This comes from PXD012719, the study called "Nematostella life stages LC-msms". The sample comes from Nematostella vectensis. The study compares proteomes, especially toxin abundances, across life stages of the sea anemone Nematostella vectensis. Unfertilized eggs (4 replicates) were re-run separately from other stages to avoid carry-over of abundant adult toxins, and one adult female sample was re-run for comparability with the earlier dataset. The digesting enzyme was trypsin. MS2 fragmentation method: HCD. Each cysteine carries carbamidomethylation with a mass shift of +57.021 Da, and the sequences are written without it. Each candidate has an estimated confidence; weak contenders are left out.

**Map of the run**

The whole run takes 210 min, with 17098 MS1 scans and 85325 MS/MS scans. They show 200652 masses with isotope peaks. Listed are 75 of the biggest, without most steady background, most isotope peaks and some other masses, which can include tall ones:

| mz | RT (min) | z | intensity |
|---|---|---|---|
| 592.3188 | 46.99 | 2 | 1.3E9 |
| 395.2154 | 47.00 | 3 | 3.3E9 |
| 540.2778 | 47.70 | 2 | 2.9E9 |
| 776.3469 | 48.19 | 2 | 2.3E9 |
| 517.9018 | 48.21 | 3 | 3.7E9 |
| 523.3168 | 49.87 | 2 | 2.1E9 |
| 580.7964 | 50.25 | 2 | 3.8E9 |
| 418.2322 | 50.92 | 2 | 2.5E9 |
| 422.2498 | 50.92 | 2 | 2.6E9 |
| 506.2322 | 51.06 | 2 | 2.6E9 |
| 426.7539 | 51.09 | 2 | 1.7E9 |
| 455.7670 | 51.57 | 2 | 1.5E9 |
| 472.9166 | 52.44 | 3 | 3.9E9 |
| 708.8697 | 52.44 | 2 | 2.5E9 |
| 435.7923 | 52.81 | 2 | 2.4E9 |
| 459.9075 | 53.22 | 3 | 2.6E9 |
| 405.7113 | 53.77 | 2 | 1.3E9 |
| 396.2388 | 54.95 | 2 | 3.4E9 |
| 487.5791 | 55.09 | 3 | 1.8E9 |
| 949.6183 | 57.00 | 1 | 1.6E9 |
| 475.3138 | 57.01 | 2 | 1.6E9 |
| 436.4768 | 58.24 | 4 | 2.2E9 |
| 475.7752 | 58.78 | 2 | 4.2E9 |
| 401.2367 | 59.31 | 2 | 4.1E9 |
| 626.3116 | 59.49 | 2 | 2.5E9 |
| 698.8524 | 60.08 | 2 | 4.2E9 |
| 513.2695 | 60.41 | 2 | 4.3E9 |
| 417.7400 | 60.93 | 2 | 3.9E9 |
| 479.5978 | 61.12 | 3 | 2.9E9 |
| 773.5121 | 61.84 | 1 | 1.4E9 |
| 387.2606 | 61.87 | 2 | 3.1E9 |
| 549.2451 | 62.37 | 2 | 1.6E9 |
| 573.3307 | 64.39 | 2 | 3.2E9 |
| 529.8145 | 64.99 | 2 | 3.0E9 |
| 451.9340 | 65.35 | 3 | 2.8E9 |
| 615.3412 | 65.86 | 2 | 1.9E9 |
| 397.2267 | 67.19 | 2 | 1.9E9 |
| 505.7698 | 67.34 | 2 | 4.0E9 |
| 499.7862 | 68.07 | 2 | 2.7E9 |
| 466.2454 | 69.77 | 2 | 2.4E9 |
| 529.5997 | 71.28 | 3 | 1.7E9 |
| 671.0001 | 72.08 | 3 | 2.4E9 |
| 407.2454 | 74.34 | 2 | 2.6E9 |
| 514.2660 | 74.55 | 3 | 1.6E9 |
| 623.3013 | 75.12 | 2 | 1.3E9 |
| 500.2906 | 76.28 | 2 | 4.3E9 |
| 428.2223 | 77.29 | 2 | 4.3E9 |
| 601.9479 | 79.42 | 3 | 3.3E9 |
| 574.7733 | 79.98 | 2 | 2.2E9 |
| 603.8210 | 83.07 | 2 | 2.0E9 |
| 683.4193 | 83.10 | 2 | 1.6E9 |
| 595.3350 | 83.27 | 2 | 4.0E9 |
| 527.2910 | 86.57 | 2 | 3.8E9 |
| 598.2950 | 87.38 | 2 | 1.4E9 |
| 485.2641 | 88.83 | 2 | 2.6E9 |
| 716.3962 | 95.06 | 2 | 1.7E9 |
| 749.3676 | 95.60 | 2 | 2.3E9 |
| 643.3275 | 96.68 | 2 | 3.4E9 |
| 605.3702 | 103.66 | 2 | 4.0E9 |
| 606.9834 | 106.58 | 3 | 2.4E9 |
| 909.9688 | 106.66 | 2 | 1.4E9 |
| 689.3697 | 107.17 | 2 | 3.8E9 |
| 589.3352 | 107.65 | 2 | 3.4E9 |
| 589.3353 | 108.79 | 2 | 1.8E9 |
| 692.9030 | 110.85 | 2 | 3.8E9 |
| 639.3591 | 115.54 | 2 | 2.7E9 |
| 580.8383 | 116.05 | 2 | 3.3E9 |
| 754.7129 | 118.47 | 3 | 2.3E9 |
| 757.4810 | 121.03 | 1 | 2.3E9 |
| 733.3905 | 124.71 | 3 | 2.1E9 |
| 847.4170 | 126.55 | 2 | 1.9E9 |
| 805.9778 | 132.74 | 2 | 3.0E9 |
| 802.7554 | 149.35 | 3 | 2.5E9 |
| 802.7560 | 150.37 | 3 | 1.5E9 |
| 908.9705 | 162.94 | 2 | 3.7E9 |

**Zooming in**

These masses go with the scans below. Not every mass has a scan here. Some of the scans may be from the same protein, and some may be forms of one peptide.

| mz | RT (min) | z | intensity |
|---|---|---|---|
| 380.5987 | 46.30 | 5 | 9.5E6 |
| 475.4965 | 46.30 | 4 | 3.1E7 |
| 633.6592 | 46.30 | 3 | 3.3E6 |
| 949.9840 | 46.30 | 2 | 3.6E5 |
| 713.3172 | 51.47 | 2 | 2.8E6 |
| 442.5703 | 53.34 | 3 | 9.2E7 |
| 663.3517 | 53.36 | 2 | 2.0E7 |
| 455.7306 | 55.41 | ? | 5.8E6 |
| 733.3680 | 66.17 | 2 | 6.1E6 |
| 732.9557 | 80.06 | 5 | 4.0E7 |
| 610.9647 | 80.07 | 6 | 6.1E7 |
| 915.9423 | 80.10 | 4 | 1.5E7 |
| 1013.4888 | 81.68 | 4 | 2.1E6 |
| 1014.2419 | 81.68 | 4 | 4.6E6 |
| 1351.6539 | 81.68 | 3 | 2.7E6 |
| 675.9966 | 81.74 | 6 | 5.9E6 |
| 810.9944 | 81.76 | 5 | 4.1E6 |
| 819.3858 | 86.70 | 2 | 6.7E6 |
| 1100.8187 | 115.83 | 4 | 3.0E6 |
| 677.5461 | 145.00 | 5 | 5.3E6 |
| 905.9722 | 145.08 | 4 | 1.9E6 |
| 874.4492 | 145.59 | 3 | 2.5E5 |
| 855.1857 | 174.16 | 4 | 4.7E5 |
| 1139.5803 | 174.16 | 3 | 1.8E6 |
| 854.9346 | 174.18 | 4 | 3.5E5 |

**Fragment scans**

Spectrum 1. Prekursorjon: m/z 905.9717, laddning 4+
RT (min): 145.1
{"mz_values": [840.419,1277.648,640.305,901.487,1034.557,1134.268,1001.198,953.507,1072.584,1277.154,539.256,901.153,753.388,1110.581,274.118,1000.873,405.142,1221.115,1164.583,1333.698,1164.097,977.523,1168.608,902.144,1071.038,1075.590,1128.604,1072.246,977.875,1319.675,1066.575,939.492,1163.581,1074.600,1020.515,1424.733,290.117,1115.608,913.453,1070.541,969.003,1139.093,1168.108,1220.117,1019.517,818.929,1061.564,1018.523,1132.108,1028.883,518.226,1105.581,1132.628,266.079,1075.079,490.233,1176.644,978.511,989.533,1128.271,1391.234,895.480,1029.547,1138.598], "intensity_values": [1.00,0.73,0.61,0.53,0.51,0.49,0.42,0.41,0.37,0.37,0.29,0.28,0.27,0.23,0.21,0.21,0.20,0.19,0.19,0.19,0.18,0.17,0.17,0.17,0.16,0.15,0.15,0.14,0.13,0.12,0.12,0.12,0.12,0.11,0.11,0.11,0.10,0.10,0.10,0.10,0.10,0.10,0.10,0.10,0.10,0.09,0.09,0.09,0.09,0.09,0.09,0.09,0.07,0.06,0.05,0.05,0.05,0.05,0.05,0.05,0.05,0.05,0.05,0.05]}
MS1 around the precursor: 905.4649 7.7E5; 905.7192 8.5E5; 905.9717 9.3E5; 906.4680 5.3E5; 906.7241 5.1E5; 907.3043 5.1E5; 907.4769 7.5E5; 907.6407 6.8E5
Best match: SMADLTAIDVPSRPYRFEIIYNLLSLTYNSR at M+2 - strong, 90%; alternatively SMADLTAIDVPSRPYRFEIIYN[+0.9840]LLSLTYNSR at M+1 - very weak, 5%
A deamidated peptide is hard to tell from a heavier isotope of the unmodified one.
From: NADH dehydrogenase [ubiquinone] iron-sulfur protein 3, mitochondrial (NEMVEDRAFT_v1g25207, A7SGV0)
Identified fragments under the best match: 290.117: b3; 405.142: b4; 490.233: a5; 518.226: b5; 539.256: y4; 640.305: y5; 753.388: y6; 840.419: y7; 901.153: y22^3; 901.487: y22^3 M+1; 939.492: y23^3; 953.507: y8; 1000.873: y25^3; 1034.557: y26^3; 1066.575: y9; 1072.246: y27^3; 1072.584: y27^3 M+1; 1110.581: y28^3; 1134.268: y29^3; 1138.598: b20^2; 1139.093: b20^2 M+1; 1220.117: b21^2; 1277.154: b22^2; 1277.648: b22^2 M+1; 1333.698: b23^2; 1424.733: b25-18^2

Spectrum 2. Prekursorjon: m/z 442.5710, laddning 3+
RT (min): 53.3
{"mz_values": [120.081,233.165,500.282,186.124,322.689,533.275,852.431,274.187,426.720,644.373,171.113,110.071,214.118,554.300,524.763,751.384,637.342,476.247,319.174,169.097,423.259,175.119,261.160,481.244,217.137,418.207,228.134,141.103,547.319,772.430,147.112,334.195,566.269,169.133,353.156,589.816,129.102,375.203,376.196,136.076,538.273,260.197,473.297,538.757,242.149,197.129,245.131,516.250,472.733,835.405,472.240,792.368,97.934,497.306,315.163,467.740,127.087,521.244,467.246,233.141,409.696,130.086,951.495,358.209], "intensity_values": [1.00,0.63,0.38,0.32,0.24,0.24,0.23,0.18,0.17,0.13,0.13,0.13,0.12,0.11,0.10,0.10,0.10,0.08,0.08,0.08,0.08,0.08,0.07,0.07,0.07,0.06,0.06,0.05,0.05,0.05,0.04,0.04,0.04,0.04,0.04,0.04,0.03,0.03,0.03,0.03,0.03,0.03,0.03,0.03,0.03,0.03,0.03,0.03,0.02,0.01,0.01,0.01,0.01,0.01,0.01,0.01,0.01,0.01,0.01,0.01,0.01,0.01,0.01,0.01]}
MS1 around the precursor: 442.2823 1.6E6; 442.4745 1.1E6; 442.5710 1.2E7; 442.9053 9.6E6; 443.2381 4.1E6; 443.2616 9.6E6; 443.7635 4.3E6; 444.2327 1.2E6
Best match: IFGSRYQVNNK - strong, 90%
From: Cytochrome P450 (NEMVEDRAFT_v1g209361, A7SAR4)
Identified fragments: 120.081: imm. F; 129.102: y1-18; 130.086: y1-17; 136.076: imm. Y; 147.112: y1; 186.124: int VN-28; 214.118: int VN; 228.134: int QV; 233.165: a2; 261.160: b2; 375.203: y3; 418.207: b7-17^2; 426.720: b7^2; 467.246: b8-18^2; 467.740: b8-17^2; 476.247: b8^2; 524.763: b9-17^2; 533.275: b9^2; 835.405: b7-17; 852.431: b7; 951.495: b8

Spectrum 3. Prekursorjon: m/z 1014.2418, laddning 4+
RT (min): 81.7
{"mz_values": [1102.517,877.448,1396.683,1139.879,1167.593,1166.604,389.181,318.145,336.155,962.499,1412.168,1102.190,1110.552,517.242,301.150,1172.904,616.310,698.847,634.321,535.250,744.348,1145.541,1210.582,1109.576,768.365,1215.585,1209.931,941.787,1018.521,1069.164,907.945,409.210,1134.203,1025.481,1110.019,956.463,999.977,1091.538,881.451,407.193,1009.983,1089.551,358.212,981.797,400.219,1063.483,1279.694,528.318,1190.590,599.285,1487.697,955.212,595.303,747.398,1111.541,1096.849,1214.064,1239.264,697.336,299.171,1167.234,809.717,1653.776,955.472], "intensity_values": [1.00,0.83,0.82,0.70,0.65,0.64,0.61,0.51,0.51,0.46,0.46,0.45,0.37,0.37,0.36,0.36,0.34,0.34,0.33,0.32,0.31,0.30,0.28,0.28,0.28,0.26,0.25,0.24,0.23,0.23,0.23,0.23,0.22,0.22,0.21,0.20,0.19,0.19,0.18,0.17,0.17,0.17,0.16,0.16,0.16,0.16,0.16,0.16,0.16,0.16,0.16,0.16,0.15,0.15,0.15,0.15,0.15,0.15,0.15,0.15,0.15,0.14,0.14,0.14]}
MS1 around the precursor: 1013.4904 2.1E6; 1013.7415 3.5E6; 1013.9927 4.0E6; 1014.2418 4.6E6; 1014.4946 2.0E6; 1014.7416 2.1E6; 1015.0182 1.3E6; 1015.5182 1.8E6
Best match: SFTAQVIVMNHPGEIHAGYSPVLDCHTAHIACKFDK at M+3 - strong, 90%; alternatively SFTAQVIVMN[+0.9840]HPGEIHAGYSPVLDCHTAHIACKFDK at M+2 - very weak, 5%
A deamidated peptide is hard to tell from a heavier isotope of the unmodified one.
From: Elongation factor 1-alpha (NEMVEDRAFT_v1g247215, A7SSW8)
Identified fragments under the best match: 299.171: int AQV; 301.150: int TAQ; 318.145: b3-18; 336.155: b3; 389.181: b4-18; 400.219: int TAQV; 407.193: b4; 409.210: y3; 517.242: b5-18; 535.250: b5; 616.310: b6-18; 634.321: b6; 697.336: y5; 744.348: y12^2; 747.398: b7; 768.365: y6; 809.717: y21^3; 881.451: y7; 907.945: y15^2; 941.787: y25^3; 956.463: y16^2; 999.977: y17^2; 1018.521: y8; 1025.481: y27^3; 1069.164: y28^3; 1089.551: y9; 1091.538: b10; 1102.190: y29^3; 1102.517: y29^3 M+1; 1110.019: y19^2; 1139.879: y30^3; 1145.541: y20^2; 1172.904: y31^3; 1190.590: y10; 1214.064: y21^2; 1215.585: y32^3; 1239.264: y33^3; 1412.168: y25^2; 1487.697: y12

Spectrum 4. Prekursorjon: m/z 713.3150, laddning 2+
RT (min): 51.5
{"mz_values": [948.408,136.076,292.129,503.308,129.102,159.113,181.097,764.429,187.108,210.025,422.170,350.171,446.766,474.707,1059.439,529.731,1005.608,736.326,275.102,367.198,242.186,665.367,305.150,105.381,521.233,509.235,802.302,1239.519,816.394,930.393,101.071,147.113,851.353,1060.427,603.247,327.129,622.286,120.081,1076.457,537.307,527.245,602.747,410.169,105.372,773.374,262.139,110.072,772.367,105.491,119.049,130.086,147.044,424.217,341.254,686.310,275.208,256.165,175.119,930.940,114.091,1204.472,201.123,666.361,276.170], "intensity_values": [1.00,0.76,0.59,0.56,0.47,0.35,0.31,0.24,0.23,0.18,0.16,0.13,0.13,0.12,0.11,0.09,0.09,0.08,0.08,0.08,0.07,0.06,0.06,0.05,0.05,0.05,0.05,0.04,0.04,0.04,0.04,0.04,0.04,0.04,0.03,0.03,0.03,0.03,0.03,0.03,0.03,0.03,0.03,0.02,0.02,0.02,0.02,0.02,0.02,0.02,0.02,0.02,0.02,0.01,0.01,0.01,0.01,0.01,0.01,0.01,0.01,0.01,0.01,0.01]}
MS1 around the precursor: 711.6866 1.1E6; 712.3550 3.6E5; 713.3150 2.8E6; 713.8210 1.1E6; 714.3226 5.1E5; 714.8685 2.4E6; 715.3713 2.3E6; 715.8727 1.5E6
Best match: SVYQPDNTVCDK - strong, 90%
From: ADAM10 endopeptidase (NEMVEDRAFT_v1g175837, A7SZR7)
Identified fragments: 101.071: imm. Q; 129.102: y1-18; 130.086: y1-17; 136.076: imm. Y; 147.113: y1; 159.113: a2; 187.108: b2; 201.123: int TV; 262.139: y2; 292.129: int YQ; 327.129: int PDN; 350.171: b3; 422.170: y3; 474.707: y8^2; 521.233: y4; 527.245: int PDNTV; 529.731: y9-18^2; 622.286: y5; 736.326: y6; 851.353: y7; 930.393: y8-18; 948.408: y8; 1059.439: y9-17; 1076.457: y9; 1239.519: y10

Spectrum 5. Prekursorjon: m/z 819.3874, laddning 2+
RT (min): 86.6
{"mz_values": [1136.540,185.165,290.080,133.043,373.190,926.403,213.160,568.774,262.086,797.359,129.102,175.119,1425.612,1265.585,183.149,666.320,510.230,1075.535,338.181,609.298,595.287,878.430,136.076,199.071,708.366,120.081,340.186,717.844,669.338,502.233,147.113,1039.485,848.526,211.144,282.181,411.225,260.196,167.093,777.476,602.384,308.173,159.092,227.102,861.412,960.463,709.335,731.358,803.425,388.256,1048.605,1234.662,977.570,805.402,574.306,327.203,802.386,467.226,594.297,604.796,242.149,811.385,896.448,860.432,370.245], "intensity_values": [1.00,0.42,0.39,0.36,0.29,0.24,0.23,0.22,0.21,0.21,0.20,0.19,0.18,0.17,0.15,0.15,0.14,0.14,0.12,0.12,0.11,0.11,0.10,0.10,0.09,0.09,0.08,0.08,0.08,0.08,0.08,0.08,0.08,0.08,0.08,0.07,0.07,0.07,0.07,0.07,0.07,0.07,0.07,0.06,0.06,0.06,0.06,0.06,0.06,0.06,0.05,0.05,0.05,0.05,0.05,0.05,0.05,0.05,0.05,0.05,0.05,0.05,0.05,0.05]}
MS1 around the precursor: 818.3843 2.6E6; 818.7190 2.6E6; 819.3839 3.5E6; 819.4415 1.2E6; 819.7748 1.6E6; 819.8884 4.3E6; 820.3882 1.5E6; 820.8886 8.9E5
Best match: LVCEPIEMAQEYR - very strong, 99%
From: NADH dehydrogenase [ubiquinone] iron-sulfur protein 3, mitochondrial (NEMVEDRAFT_v1g25207, A7SGV0)
Identified fragments: 133.043: imm. C(cam); 136.076: imm. Y; 175.119: y1; 183.149: int PI-28; 185.165: a2; 211.144: int PI; 213.160: b2; 227.102: int EP; 262.086: int CE-28; 290.080: int CE; 338.181: y2; 340.186: int EPI; 373.190: b3; 467.226: y3; 502.233: b4; 568.774: y9^2; 595.287: y4; 666.320: y5; 797.359: y6; 926.403: y7; 1039.485: y8; 1136.540: y9; 1265.585: y10; 1425.612: y11

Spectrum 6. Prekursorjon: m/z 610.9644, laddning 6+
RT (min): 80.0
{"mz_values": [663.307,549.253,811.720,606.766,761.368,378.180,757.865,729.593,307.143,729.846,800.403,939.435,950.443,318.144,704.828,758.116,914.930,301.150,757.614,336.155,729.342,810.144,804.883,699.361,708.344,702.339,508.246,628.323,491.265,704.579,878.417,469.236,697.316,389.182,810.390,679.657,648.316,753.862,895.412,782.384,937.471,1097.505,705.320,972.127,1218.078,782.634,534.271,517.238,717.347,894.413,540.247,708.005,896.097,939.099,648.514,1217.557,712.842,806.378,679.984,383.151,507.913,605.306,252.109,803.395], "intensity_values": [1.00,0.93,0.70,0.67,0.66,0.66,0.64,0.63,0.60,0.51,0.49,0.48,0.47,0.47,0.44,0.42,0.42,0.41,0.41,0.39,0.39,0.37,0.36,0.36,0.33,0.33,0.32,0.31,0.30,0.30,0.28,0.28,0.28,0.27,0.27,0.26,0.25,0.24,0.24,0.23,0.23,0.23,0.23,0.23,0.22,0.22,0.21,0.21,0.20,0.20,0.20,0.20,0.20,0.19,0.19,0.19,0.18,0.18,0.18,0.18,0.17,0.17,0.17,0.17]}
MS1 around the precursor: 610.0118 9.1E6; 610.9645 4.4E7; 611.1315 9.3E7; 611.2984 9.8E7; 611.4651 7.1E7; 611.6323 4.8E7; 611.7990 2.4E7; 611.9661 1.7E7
Best match: SFTAQVIVMNHPGEIHAGYSPVLDCHTAHIACK - very strong, 99%
From: Elongation factor 1-alpha (NEMVEDRAFT_v1g247215, A7SSW8)
Identified fragments: 252.109: int NH; 301.150: int TAQ; 307.143: y2; 318.144: b3-18; 336.155: b3; 378.180: y3; 383.151: int MNH; 389.182: b4-18; 469.236: y8^2; 491.265: y4; 507.913: y13^3; 517.238: b5-18; 540.247: y9-18^2; 549.253: y9^2; 605.306: int PGEIHA; 606.766: y10^2; 628.323: y5; 663.307: y11^2; 679.657: y18^3; 699.361: y6; 712.842: y12^2; 717.347: y19^3; 761.368: y13^2; 800.403: y7; 804.883: y14^2; 811.720: y22^3; 895.412: y24^3; 914.930: y16^2; 937.471: y8; 939.099: y25^3; 939.435: y25^3 M+1; 950.443: y17^2; 972.127: y26^3; 1097.505: y9

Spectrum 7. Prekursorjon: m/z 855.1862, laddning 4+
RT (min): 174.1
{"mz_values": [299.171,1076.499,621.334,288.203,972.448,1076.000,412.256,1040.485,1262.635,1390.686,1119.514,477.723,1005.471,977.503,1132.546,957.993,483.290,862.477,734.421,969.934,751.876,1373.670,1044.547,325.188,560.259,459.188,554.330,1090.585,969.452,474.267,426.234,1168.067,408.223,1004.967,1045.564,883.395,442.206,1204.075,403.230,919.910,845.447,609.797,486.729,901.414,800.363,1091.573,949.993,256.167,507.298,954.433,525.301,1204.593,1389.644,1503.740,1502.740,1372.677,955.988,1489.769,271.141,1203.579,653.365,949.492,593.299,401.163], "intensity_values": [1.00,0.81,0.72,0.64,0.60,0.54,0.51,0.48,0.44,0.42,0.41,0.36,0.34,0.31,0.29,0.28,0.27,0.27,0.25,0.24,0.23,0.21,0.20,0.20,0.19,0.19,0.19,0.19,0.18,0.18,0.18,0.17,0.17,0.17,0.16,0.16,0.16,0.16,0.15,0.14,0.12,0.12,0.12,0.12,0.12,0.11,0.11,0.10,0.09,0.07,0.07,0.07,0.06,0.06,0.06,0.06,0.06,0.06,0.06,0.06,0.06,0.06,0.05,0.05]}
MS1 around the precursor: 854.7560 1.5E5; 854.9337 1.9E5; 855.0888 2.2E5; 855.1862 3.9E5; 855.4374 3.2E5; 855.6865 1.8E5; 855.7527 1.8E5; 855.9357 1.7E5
Best match: MPTEPPFTAFVGNLPINTVQGDLDQIFADLR at M+1 - very strong, 98%
From: Eukaryotic translation initiation factor 4H (NEMVEDRAFT_v1g58243, A7S9E2)
Identified fragments: 271.141: int VGN; 288.203: y2; 325.188: int NLP; 401.163: int GDLD; 403.230: y3; 426.234: int PINT; 459.188: b4; 474.267: y4; 525.301: int PINTV; 621.334: y5; 653.365: int PINTVQ; 734.421: y6; 800.363: b7; 845.447: y7-17; 862.477: y7; 883.395: b8-18; 901.414: b8; 949.492: y17-17^2; 949.993: y17-17^2 M+1; 954.433: b9-18; 957.993: y17^2; 972.448: b9; 977.503: y8; 1090.585: y9; 1119.514: b10; 1262.635: y11; 1372.677: y12-18; 1373.670: y12-17; 1389.644: b13; 1390.686: y12; 1489.769: y13; 1502.740: b14; 1503.740: b14 M+1

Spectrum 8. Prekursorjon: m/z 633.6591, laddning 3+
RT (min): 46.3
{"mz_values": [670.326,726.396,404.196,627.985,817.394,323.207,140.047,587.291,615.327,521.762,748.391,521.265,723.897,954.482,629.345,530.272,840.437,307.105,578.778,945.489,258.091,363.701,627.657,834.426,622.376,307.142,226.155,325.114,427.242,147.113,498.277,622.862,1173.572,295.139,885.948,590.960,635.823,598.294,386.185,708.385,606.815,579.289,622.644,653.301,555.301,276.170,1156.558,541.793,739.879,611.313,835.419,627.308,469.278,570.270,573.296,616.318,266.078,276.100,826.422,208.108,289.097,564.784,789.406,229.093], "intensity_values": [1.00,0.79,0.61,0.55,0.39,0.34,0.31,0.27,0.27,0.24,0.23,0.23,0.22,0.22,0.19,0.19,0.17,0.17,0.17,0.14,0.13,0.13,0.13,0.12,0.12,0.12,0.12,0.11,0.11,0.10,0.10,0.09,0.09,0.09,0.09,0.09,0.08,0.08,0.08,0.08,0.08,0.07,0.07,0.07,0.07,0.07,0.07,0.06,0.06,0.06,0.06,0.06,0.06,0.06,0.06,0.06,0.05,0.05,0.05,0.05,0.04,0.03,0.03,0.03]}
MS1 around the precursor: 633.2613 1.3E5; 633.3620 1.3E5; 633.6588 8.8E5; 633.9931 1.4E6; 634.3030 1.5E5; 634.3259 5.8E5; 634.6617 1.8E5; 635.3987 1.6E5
Best match: RGNVAGDFKNNPPKPCK - very strong, 99%
From: Elongation factor 1-alpha (NEMVEDRAFT_v1g247215, A7SSW8)
Identified fragments: 147.113: y1; 226.155: int PK; 229.093: int NN; 258.091: int PC; 276.170: int FK; 307.142: y2; 323.207: int PPK; 363.701: y6^2; 386.185: y3-18; 404.196: y3; 427.242: b4; 498.277: b5; 521.265: b10-18^2; 521.762: b10-17^2; 530.272: b10^2; 541.793: y9^2; 555.301: b6; 578.778: b11-17^2; 587.291: b11^2; 606.815: y10-17^2; 615.327: y10^2; 627.308: b12-17^2; 627.657: precursor-18^3; 627.985: precursor-17^3; 629.345: y5; 635.823: b12^2; 653.301: b7-17; 670.326: b7; 726.396: y6; 739.879: b14-17^2; 748.391: b14^2; 817.394: b8; 834.426: y15-18^2; 840.437: y7; 945.489: b9; 954.482: y8; 1156.558: b11-17; 1173.572: b11

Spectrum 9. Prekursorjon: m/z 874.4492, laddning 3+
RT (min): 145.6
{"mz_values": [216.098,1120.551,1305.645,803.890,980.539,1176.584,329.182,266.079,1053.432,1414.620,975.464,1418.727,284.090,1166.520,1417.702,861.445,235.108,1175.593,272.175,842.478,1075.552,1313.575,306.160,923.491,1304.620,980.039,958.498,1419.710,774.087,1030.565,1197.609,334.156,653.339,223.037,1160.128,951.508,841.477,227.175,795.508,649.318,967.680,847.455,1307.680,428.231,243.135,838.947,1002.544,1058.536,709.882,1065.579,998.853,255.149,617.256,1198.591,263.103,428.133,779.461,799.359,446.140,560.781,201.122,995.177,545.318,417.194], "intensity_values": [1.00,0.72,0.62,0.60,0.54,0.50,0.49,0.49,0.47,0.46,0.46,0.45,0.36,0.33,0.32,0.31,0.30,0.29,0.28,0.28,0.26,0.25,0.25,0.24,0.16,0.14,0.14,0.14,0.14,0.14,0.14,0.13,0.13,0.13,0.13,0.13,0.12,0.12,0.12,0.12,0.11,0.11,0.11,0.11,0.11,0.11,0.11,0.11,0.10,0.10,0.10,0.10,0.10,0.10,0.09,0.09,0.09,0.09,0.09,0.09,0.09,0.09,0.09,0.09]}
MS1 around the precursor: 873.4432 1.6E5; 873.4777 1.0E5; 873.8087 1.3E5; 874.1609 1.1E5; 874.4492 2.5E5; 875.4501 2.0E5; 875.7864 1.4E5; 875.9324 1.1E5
Best match: DFDNGILGLAWIGKPNFLGGICSR at M+1 - weak, 60%; alternatively DFDN[+0.9840]GILGLAWIGKPNFLGGICSR - very weak, 20%
A deamidated peptide is hard to tell from a heavier isotope of the unmodified one.
From: ADAM10 endopeptidase (NEMVEDRAFT_v1g175837, A7SZR7), if the peptide is right
Identified fragments under the best match: 235.108: a2; 263.103: b2; 560.781: y10^2; 649.318: y6; 653.339: y12^2; 709.882: y13^2; 923.491: y17^2; 980.039: y18^2; 980.539: y18^2 M+1; 1120.551: y10

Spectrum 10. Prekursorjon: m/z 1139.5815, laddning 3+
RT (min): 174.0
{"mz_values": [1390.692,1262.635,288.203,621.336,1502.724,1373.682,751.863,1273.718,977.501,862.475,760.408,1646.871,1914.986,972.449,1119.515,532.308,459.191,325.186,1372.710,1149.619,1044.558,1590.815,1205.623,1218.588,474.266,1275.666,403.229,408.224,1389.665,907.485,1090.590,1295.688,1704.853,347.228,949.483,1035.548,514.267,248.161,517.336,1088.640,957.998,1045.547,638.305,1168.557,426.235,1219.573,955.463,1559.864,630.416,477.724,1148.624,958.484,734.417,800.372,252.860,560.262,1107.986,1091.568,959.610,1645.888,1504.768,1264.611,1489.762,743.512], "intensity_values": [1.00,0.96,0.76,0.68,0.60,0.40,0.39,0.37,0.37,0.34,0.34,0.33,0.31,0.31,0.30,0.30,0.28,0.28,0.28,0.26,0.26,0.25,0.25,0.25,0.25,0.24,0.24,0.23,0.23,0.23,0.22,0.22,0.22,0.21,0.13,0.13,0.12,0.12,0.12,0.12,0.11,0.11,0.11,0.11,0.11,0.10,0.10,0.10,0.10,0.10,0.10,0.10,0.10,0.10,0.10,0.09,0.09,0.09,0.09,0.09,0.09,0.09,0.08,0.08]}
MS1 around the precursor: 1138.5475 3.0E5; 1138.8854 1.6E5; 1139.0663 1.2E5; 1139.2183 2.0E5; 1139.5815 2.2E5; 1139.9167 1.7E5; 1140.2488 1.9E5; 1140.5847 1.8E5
Best match: MPTEPPFTAFVGNLPINTVQGDLDQIFADLR - very strong, 99%
From: Eukaryotic translation initiation factor 4H (NEMVEDRAFT_v1g58243, A7S9E2)
Identified fragments: 288.203: y2; 325.186: int NLP; 403.229: y3; 426.235: int PINT; 459.191: b4; 474.266: y4; 514.267: int PPFTA; 621.336: y5; 734.417: y6; 800.372: b7; 862.475: y7; 949.483: y17-17^2; 957.998: y17^2; 972.449: b9; 977.501: y8; 1090.590: y9; 1091.568: y20-17^2; 1119.515: b10; 1149.619: y21^2; 1205.623: y10; 1218.588: b11; 1262.635: y11; 1373.682: y12-17; 1389.665: b13; 1390.692: y12; 1489.762: y13; 1502.724: b14; 1590.815: y14; 1704.853: y15; 1914.986: y17

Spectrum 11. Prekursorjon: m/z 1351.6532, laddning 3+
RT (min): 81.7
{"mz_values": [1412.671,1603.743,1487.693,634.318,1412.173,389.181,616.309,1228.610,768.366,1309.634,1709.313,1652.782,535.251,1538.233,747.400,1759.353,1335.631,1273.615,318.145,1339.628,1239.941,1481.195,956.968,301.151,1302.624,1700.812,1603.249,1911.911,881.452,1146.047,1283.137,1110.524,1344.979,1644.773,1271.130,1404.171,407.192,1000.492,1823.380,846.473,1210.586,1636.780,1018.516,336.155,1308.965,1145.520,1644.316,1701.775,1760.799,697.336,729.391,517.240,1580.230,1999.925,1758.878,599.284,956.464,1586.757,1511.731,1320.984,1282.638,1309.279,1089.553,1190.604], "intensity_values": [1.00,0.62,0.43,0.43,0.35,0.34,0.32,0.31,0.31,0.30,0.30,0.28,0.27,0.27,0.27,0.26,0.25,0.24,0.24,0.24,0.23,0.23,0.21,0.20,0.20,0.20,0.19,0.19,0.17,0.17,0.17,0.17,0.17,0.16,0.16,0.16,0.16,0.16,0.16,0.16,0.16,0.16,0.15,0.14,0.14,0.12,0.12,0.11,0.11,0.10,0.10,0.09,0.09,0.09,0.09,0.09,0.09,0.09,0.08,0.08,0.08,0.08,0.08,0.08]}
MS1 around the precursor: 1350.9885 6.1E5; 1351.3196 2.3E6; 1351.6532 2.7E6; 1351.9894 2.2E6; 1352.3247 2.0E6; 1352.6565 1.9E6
Best match: SFTAQVIVMNHPGEIHAGYSPVLDCHTAHIACKFDK at M+2 - strong, 90%
From: Elongation factor 1-alpha (NEMVEDRAFT_v1g247215, A7SSW8)
Identified fragments: 301.151: int TAQ; 318.145: b3-18; 336.155: b3; 389.181: b4-18; 407.192: b4; 517.240: b5-18; 535.251: b5; 616.309: b6-18; 634.318: b6; 697.336: y5; 729.391: b7-18; 747.400: b7; 768.366: y6; 846.473: b8; 881.452: y7; 956.464: y16^2; 956.968: y16^2 M+1; 1000.492: y8-18; 1018.516: y8; 1089.553: y9; 1110.524: b21-17^2; 1190.604: y10; 1210.586: b11-18; 1228.610: b11; 1273.615: b24-18^2; 1282.638: b24^2; 1283.137: b24^2 M+1; 1309.634: y11-18; 1344.979: precursor-18^3; 1412.173: y25^2; 1412.671: y25^2 M+1; 1487.693: y12; 1511.731: b14; 1603.249: y28^2; 1603.743: y28^2 M+1; 1652.782: y29^2; 1700.812: y30-17^2; 1709.313: y30^2; 1758.878: y31^2; 1911.911: y16

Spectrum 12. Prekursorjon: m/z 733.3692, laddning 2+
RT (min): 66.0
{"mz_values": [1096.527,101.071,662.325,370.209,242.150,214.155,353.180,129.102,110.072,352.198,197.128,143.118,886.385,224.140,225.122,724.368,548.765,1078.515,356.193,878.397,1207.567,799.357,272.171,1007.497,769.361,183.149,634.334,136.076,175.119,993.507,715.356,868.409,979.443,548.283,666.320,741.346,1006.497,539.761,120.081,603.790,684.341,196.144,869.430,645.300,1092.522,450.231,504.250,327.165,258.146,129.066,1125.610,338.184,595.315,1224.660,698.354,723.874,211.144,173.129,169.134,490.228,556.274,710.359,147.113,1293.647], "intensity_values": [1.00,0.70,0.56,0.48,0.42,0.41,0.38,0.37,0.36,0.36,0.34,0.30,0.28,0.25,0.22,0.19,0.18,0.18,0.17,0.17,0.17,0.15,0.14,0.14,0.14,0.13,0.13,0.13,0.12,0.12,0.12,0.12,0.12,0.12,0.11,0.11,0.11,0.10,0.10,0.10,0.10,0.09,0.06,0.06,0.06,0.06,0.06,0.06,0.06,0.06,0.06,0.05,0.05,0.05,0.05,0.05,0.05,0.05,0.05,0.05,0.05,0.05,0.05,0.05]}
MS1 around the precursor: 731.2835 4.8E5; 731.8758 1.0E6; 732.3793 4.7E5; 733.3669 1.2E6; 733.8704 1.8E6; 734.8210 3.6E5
Best match: QLQPLSDQAEHTV - very strong, 99%
From: a variant or close relative of ADAM10 endopeptidase (NEMVEDRAFT_v1g175837, A7SZR7)
Identified fragments: 101.071: a1; 110.072: imm. H; 183.149: int PL-28; 211.144: int PL; 214.155: a2; 224.140: b2-18; 225.122: b2-17; 242.150: b2; 338.184: y3-18; 352.198: b3-18; 353.180: b3-17; 356.193: y3; 370.209: b3; 450.231: b4-17; 539.761: y10-18^2; 548.765: y10^2; 556.274: y5; 603.790: y11-18^2; 666.320: y6-18; 724.368: precursor-18^2; 799.357: y7; 886.385: y8; 1078.515: y10-18; 1092.522: b10-18; 1096.527: y10; 1207.567: y11-17

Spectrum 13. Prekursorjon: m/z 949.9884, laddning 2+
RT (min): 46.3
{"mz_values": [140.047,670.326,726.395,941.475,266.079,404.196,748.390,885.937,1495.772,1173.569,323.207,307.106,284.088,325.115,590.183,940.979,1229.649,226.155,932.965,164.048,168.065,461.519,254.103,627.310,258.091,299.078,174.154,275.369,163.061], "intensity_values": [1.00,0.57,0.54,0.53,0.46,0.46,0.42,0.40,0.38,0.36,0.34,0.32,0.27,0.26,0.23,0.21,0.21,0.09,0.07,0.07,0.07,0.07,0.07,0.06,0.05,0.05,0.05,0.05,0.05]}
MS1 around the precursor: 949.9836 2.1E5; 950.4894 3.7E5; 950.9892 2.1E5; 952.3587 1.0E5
Same neutral mass as scan 8, in a different charge state and at about the same time. The peaks in common include that scan's b7, b11, b14^2, y3 and y6.
Best match: RGNVAGDFKNNPPKPCK - weak, 60%
From: Elongation factor 1-alpha (NEMVEDRAFT_v1g247215, A7SSW8), if the peptide is right
Identified fragments: 226.155: int PK; 258.091: int PC; 323.207: int PPK; 404.196: y3; 627.310: b12-17^2; 670.326: b7; 726.395: y6; 748.390: b14^2; 940.979: precursor-18^2; 941.475: precursor-17^2; 1173.569: b11; 1229.649: y10; 1495.772: b14

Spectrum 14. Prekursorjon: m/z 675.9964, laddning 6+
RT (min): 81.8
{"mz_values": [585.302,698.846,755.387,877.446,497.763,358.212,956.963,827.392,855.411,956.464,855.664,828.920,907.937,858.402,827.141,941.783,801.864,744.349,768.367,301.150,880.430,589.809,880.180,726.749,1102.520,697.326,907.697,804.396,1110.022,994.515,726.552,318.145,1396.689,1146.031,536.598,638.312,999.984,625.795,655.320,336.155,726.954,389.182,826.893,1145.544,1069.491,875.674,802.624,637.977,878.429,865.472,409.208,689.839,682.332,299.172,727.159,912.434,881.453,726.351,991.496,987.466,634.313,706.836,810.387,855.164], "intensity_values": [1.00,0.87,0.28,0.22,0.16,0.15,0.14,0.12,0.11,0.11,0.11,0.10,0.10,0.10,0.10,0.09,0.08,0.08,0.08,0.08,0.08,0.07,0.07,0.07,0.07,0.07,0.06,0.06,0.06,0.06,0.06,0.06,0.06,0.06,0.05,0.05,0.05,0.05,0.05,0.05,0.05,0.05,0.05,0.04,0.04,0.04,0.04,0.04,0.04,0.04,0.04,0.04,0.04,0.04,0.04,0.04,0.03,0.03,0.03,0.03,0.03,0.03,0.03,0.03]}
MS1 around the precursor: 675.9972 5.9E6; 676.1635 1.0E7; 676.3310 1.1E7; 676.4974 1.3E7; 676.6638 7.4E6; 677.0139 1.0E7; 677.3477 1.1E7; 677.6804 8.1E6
Compared with scan 6, the neutral mass is about 390.19 Da heavier. The peaks in common include that scan's b3. Moved by the same mass, divided by the ion's charge: scan 6's y2 to 697.326 (y5 here), y3 to 768.367 (y6 here), y4 to 881.453 (y7 here), y9^2 to 744.349 (y12^2 here), y10^2 to 801.864 (y13^2 here).
Best match: SFTAQVIVMNHPGEIHAGYSPVLDCHTAHIACKFDK - strong, 90%
From: Elongation factor 1-alpha (NEMVEDRAFT_v1g247215, A7SSW8)
Identified fragments: 299.172: int AQV; 301.150: int TAQ; 318.145: b3-18; 336.155: b3; 389.182: b4-18; 409.208: y3; 634.313: b6; 637.977: y16^3; 638.312: y16^3 M+1; 655.320: y11-18^2; 697.326: y5; 744.349: y12^2; 768.367: y6; 801.864: y13^2; 804.396: b15-17^2; 858.402: y14^2; 881.453: y7; 907.937: y15^2; 941.783: y25^3; 956.464: y16^2; 956.963: y16^2 M+1; 987.466: y26^3; 999.984: y17^2; 1110.022: y19^2; 1145.544: y20^2

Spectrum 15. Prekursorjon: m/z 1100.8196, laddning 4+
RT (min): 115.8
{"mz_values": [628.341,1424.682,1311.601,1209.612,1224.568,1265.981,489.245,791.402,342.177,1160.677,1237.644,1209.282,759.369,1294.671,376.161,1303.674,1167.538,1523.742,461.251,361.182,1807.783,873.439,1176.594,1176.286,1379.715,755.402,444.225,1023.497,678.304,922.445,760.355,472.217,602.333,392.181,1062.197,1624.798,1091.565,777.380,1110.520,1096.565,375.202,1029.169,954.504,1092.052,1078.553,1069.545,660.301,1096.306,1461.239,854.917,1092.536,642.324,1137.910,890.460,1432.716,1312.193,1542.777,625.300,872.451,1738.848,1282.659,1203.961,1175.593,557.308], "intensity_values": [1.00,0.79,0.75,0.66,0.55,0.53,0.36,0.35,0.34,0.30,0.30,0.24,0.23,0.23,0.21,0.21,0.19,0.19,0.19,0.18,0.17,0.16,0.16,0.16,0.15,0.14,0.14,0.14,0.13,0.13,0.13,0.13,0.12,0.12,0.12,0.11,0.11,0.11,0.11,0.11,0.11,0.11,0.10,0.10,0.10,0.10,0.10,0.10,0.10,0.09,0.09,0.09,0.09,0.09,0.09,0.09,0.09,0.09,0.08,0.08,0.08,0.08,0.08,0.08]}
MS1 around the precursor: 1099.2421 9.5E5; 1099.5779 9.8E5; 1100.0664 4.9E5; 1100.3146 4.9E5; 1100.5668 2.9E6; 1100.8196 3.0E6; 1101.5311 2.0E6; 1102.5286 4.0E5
Best match: not identified

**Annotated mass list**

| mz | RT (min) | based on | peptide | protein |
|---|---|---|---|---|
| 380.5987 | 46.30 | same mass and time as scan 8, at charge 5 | RGNVAGDFKNNPPKPCK | Elongation factor 1-alpha (A7SSW8) |
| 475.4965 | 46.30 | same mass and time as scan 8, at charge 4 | RGNVAGDFKNNPPKPCK | Elongation factor 1-alpha (A7SSW8) |
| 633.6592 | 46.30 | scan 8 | RGNVAGDFKNNPPKPCK | Elongation factor 1-alpha (A7SSW8) |
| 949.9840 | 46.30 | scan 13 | RGNVAGDFKNNPPKPCK (uncertain) | Elongation factor 1-alpha (A7SSW8), if the peptide is right |
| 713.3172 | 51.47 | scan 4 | SVYQPDNTVCDK | ADAM10 endopeptidase (A7SZR7) |
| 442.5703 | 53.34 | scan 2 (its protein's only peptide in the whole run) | IFGSRYQVNNK | Cytochrome P450 (A7SAR4) (rests on one peptide) |
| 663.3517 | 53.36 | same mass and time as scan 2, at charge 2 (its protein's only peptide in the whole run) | IFGSRYQVNNK | Cytochrome P450 (A7SAR4) (rests on one peptide) |
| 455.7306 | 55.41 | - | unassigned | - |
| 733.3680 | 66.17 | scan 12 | QLQPLSDQAEHTV | a variant or close relative of ADAM10 endopeptidase (A7SZR7) |
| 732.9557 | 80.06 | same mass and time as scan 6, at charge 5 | SFTAQVIVMNHPGEIHAGYSPVLDCHTAHIACK | Elongation factor 1-alpha (A7SSW8) |
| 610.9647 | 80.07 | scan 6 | SFTAQVIVMNHPGEIHAGYSPVLDCHTAHIACK | Elongation factor 1-alpha (A7SSW8) |
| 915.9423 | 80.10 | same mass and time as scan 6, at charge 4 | SFTAQVIVMNHPGEIHAGYSPVLDCHTAHIACK | Elongation factor 1-alpha (A7SSW8) |
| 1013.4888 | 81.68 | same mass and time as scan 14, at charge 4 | SFTAQVIVMNHPGEIHAGYSPVLDCHTAHIACKFDK | Elongation factor 1-alpha (A7SSW8) |
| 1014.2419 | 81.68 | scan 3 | SFTAQVIVMNHPGEIHAGYSPVLDCHTAHIACKFDK at M+3 | Elongation factor 1-alpha (A7SSW8) |
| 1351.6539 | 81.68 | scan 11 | SFTAQVIVMNHPGEIHAGYSPVLDCHTAHIACKFDK at M+2 | Elongation factor 1-alpha (A7SSW8) |
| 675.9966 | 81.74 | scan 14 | SFTAQVIVMNHPGEIHAGYSPVLDCHTAHIACKFDK | Elongation factor 1-alpha (A7SSW8) |
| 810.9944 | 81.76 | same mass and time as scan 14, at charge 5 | SFTAQVIVMNHPGEIHAGYSPVLDCHTAHIACKFDK | Elongation factor 1-alpha (A7SSW8) |
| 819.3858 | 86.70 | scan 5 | LVCEPIEMAQEYR | NADH dehydrogenase [ubiquinone] iron-sulfur protein 3, mitochondrial (A7SGV0) |
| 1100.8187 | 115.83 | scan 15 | unassigned | - |
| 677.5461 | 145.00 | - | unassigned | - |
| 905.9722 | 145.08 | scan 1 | SMADLTAIDVPSRPYRFEIIYNLLSLTYNSR at M+2 | NADH dehydrogenase [ubiquinone] iron-sulfur protein 3, mitochondrial (A7SGV0) |
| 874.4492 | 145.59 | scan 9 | DFDNGILGLAWIGKPNFLGGICSR at M+1 (uncertain) | ADAM10 endopeptidase (A7SZR7), if the peptide is right |
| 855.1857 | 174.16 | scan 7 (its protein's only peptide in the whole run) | MPTEPPFTAFVGNLPINTVQGDLDQIFADLR at M+1 | Eukaryotic translation initiation factor 4H (A7S9E2) (rests on one peptide) |
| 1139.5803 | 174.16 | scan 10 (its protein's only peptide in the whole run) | MPTEPPFTAFVGNLPINTVQGDLDQIFADLR | Eukaryotic translation initiation factor 4H (A7S9E2) (rests on one peptide) |
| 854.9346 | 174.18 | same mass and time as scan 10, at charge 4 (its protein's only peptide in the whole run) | MPTEPPFTAFVGNLPINTVQGDLDQIFADLR | Eukaryotic translation initiation factor 4H (A7S9E2) (rests on one peptide) |

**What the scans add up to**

- Scans 1 and 5: 2 peptides of NADH dehydrogenase [ubiquinone] iron-sulfur protein 3, mitochondrial (NEMVEDRAFT_v1g25207, A7SGV0). These scans cover residues 53-83 and 162-174 of its 193 residues.
- Scans 3, 6, 8, 11 and 14: 3 peptides of Elongation factor 1-alpha (NEMVEDRAFT_v1g247215, A7SSW8). These scans cover residues 328-380 of its 472 residues. Scan 13 may belong here too.
- Scans 4 and 12: 2 peptides of ADAM10 endopeptidase (NEMVEDRAFT_v1g175837, A7SZR7) or of its close relatives. Scan 9 may belong here too.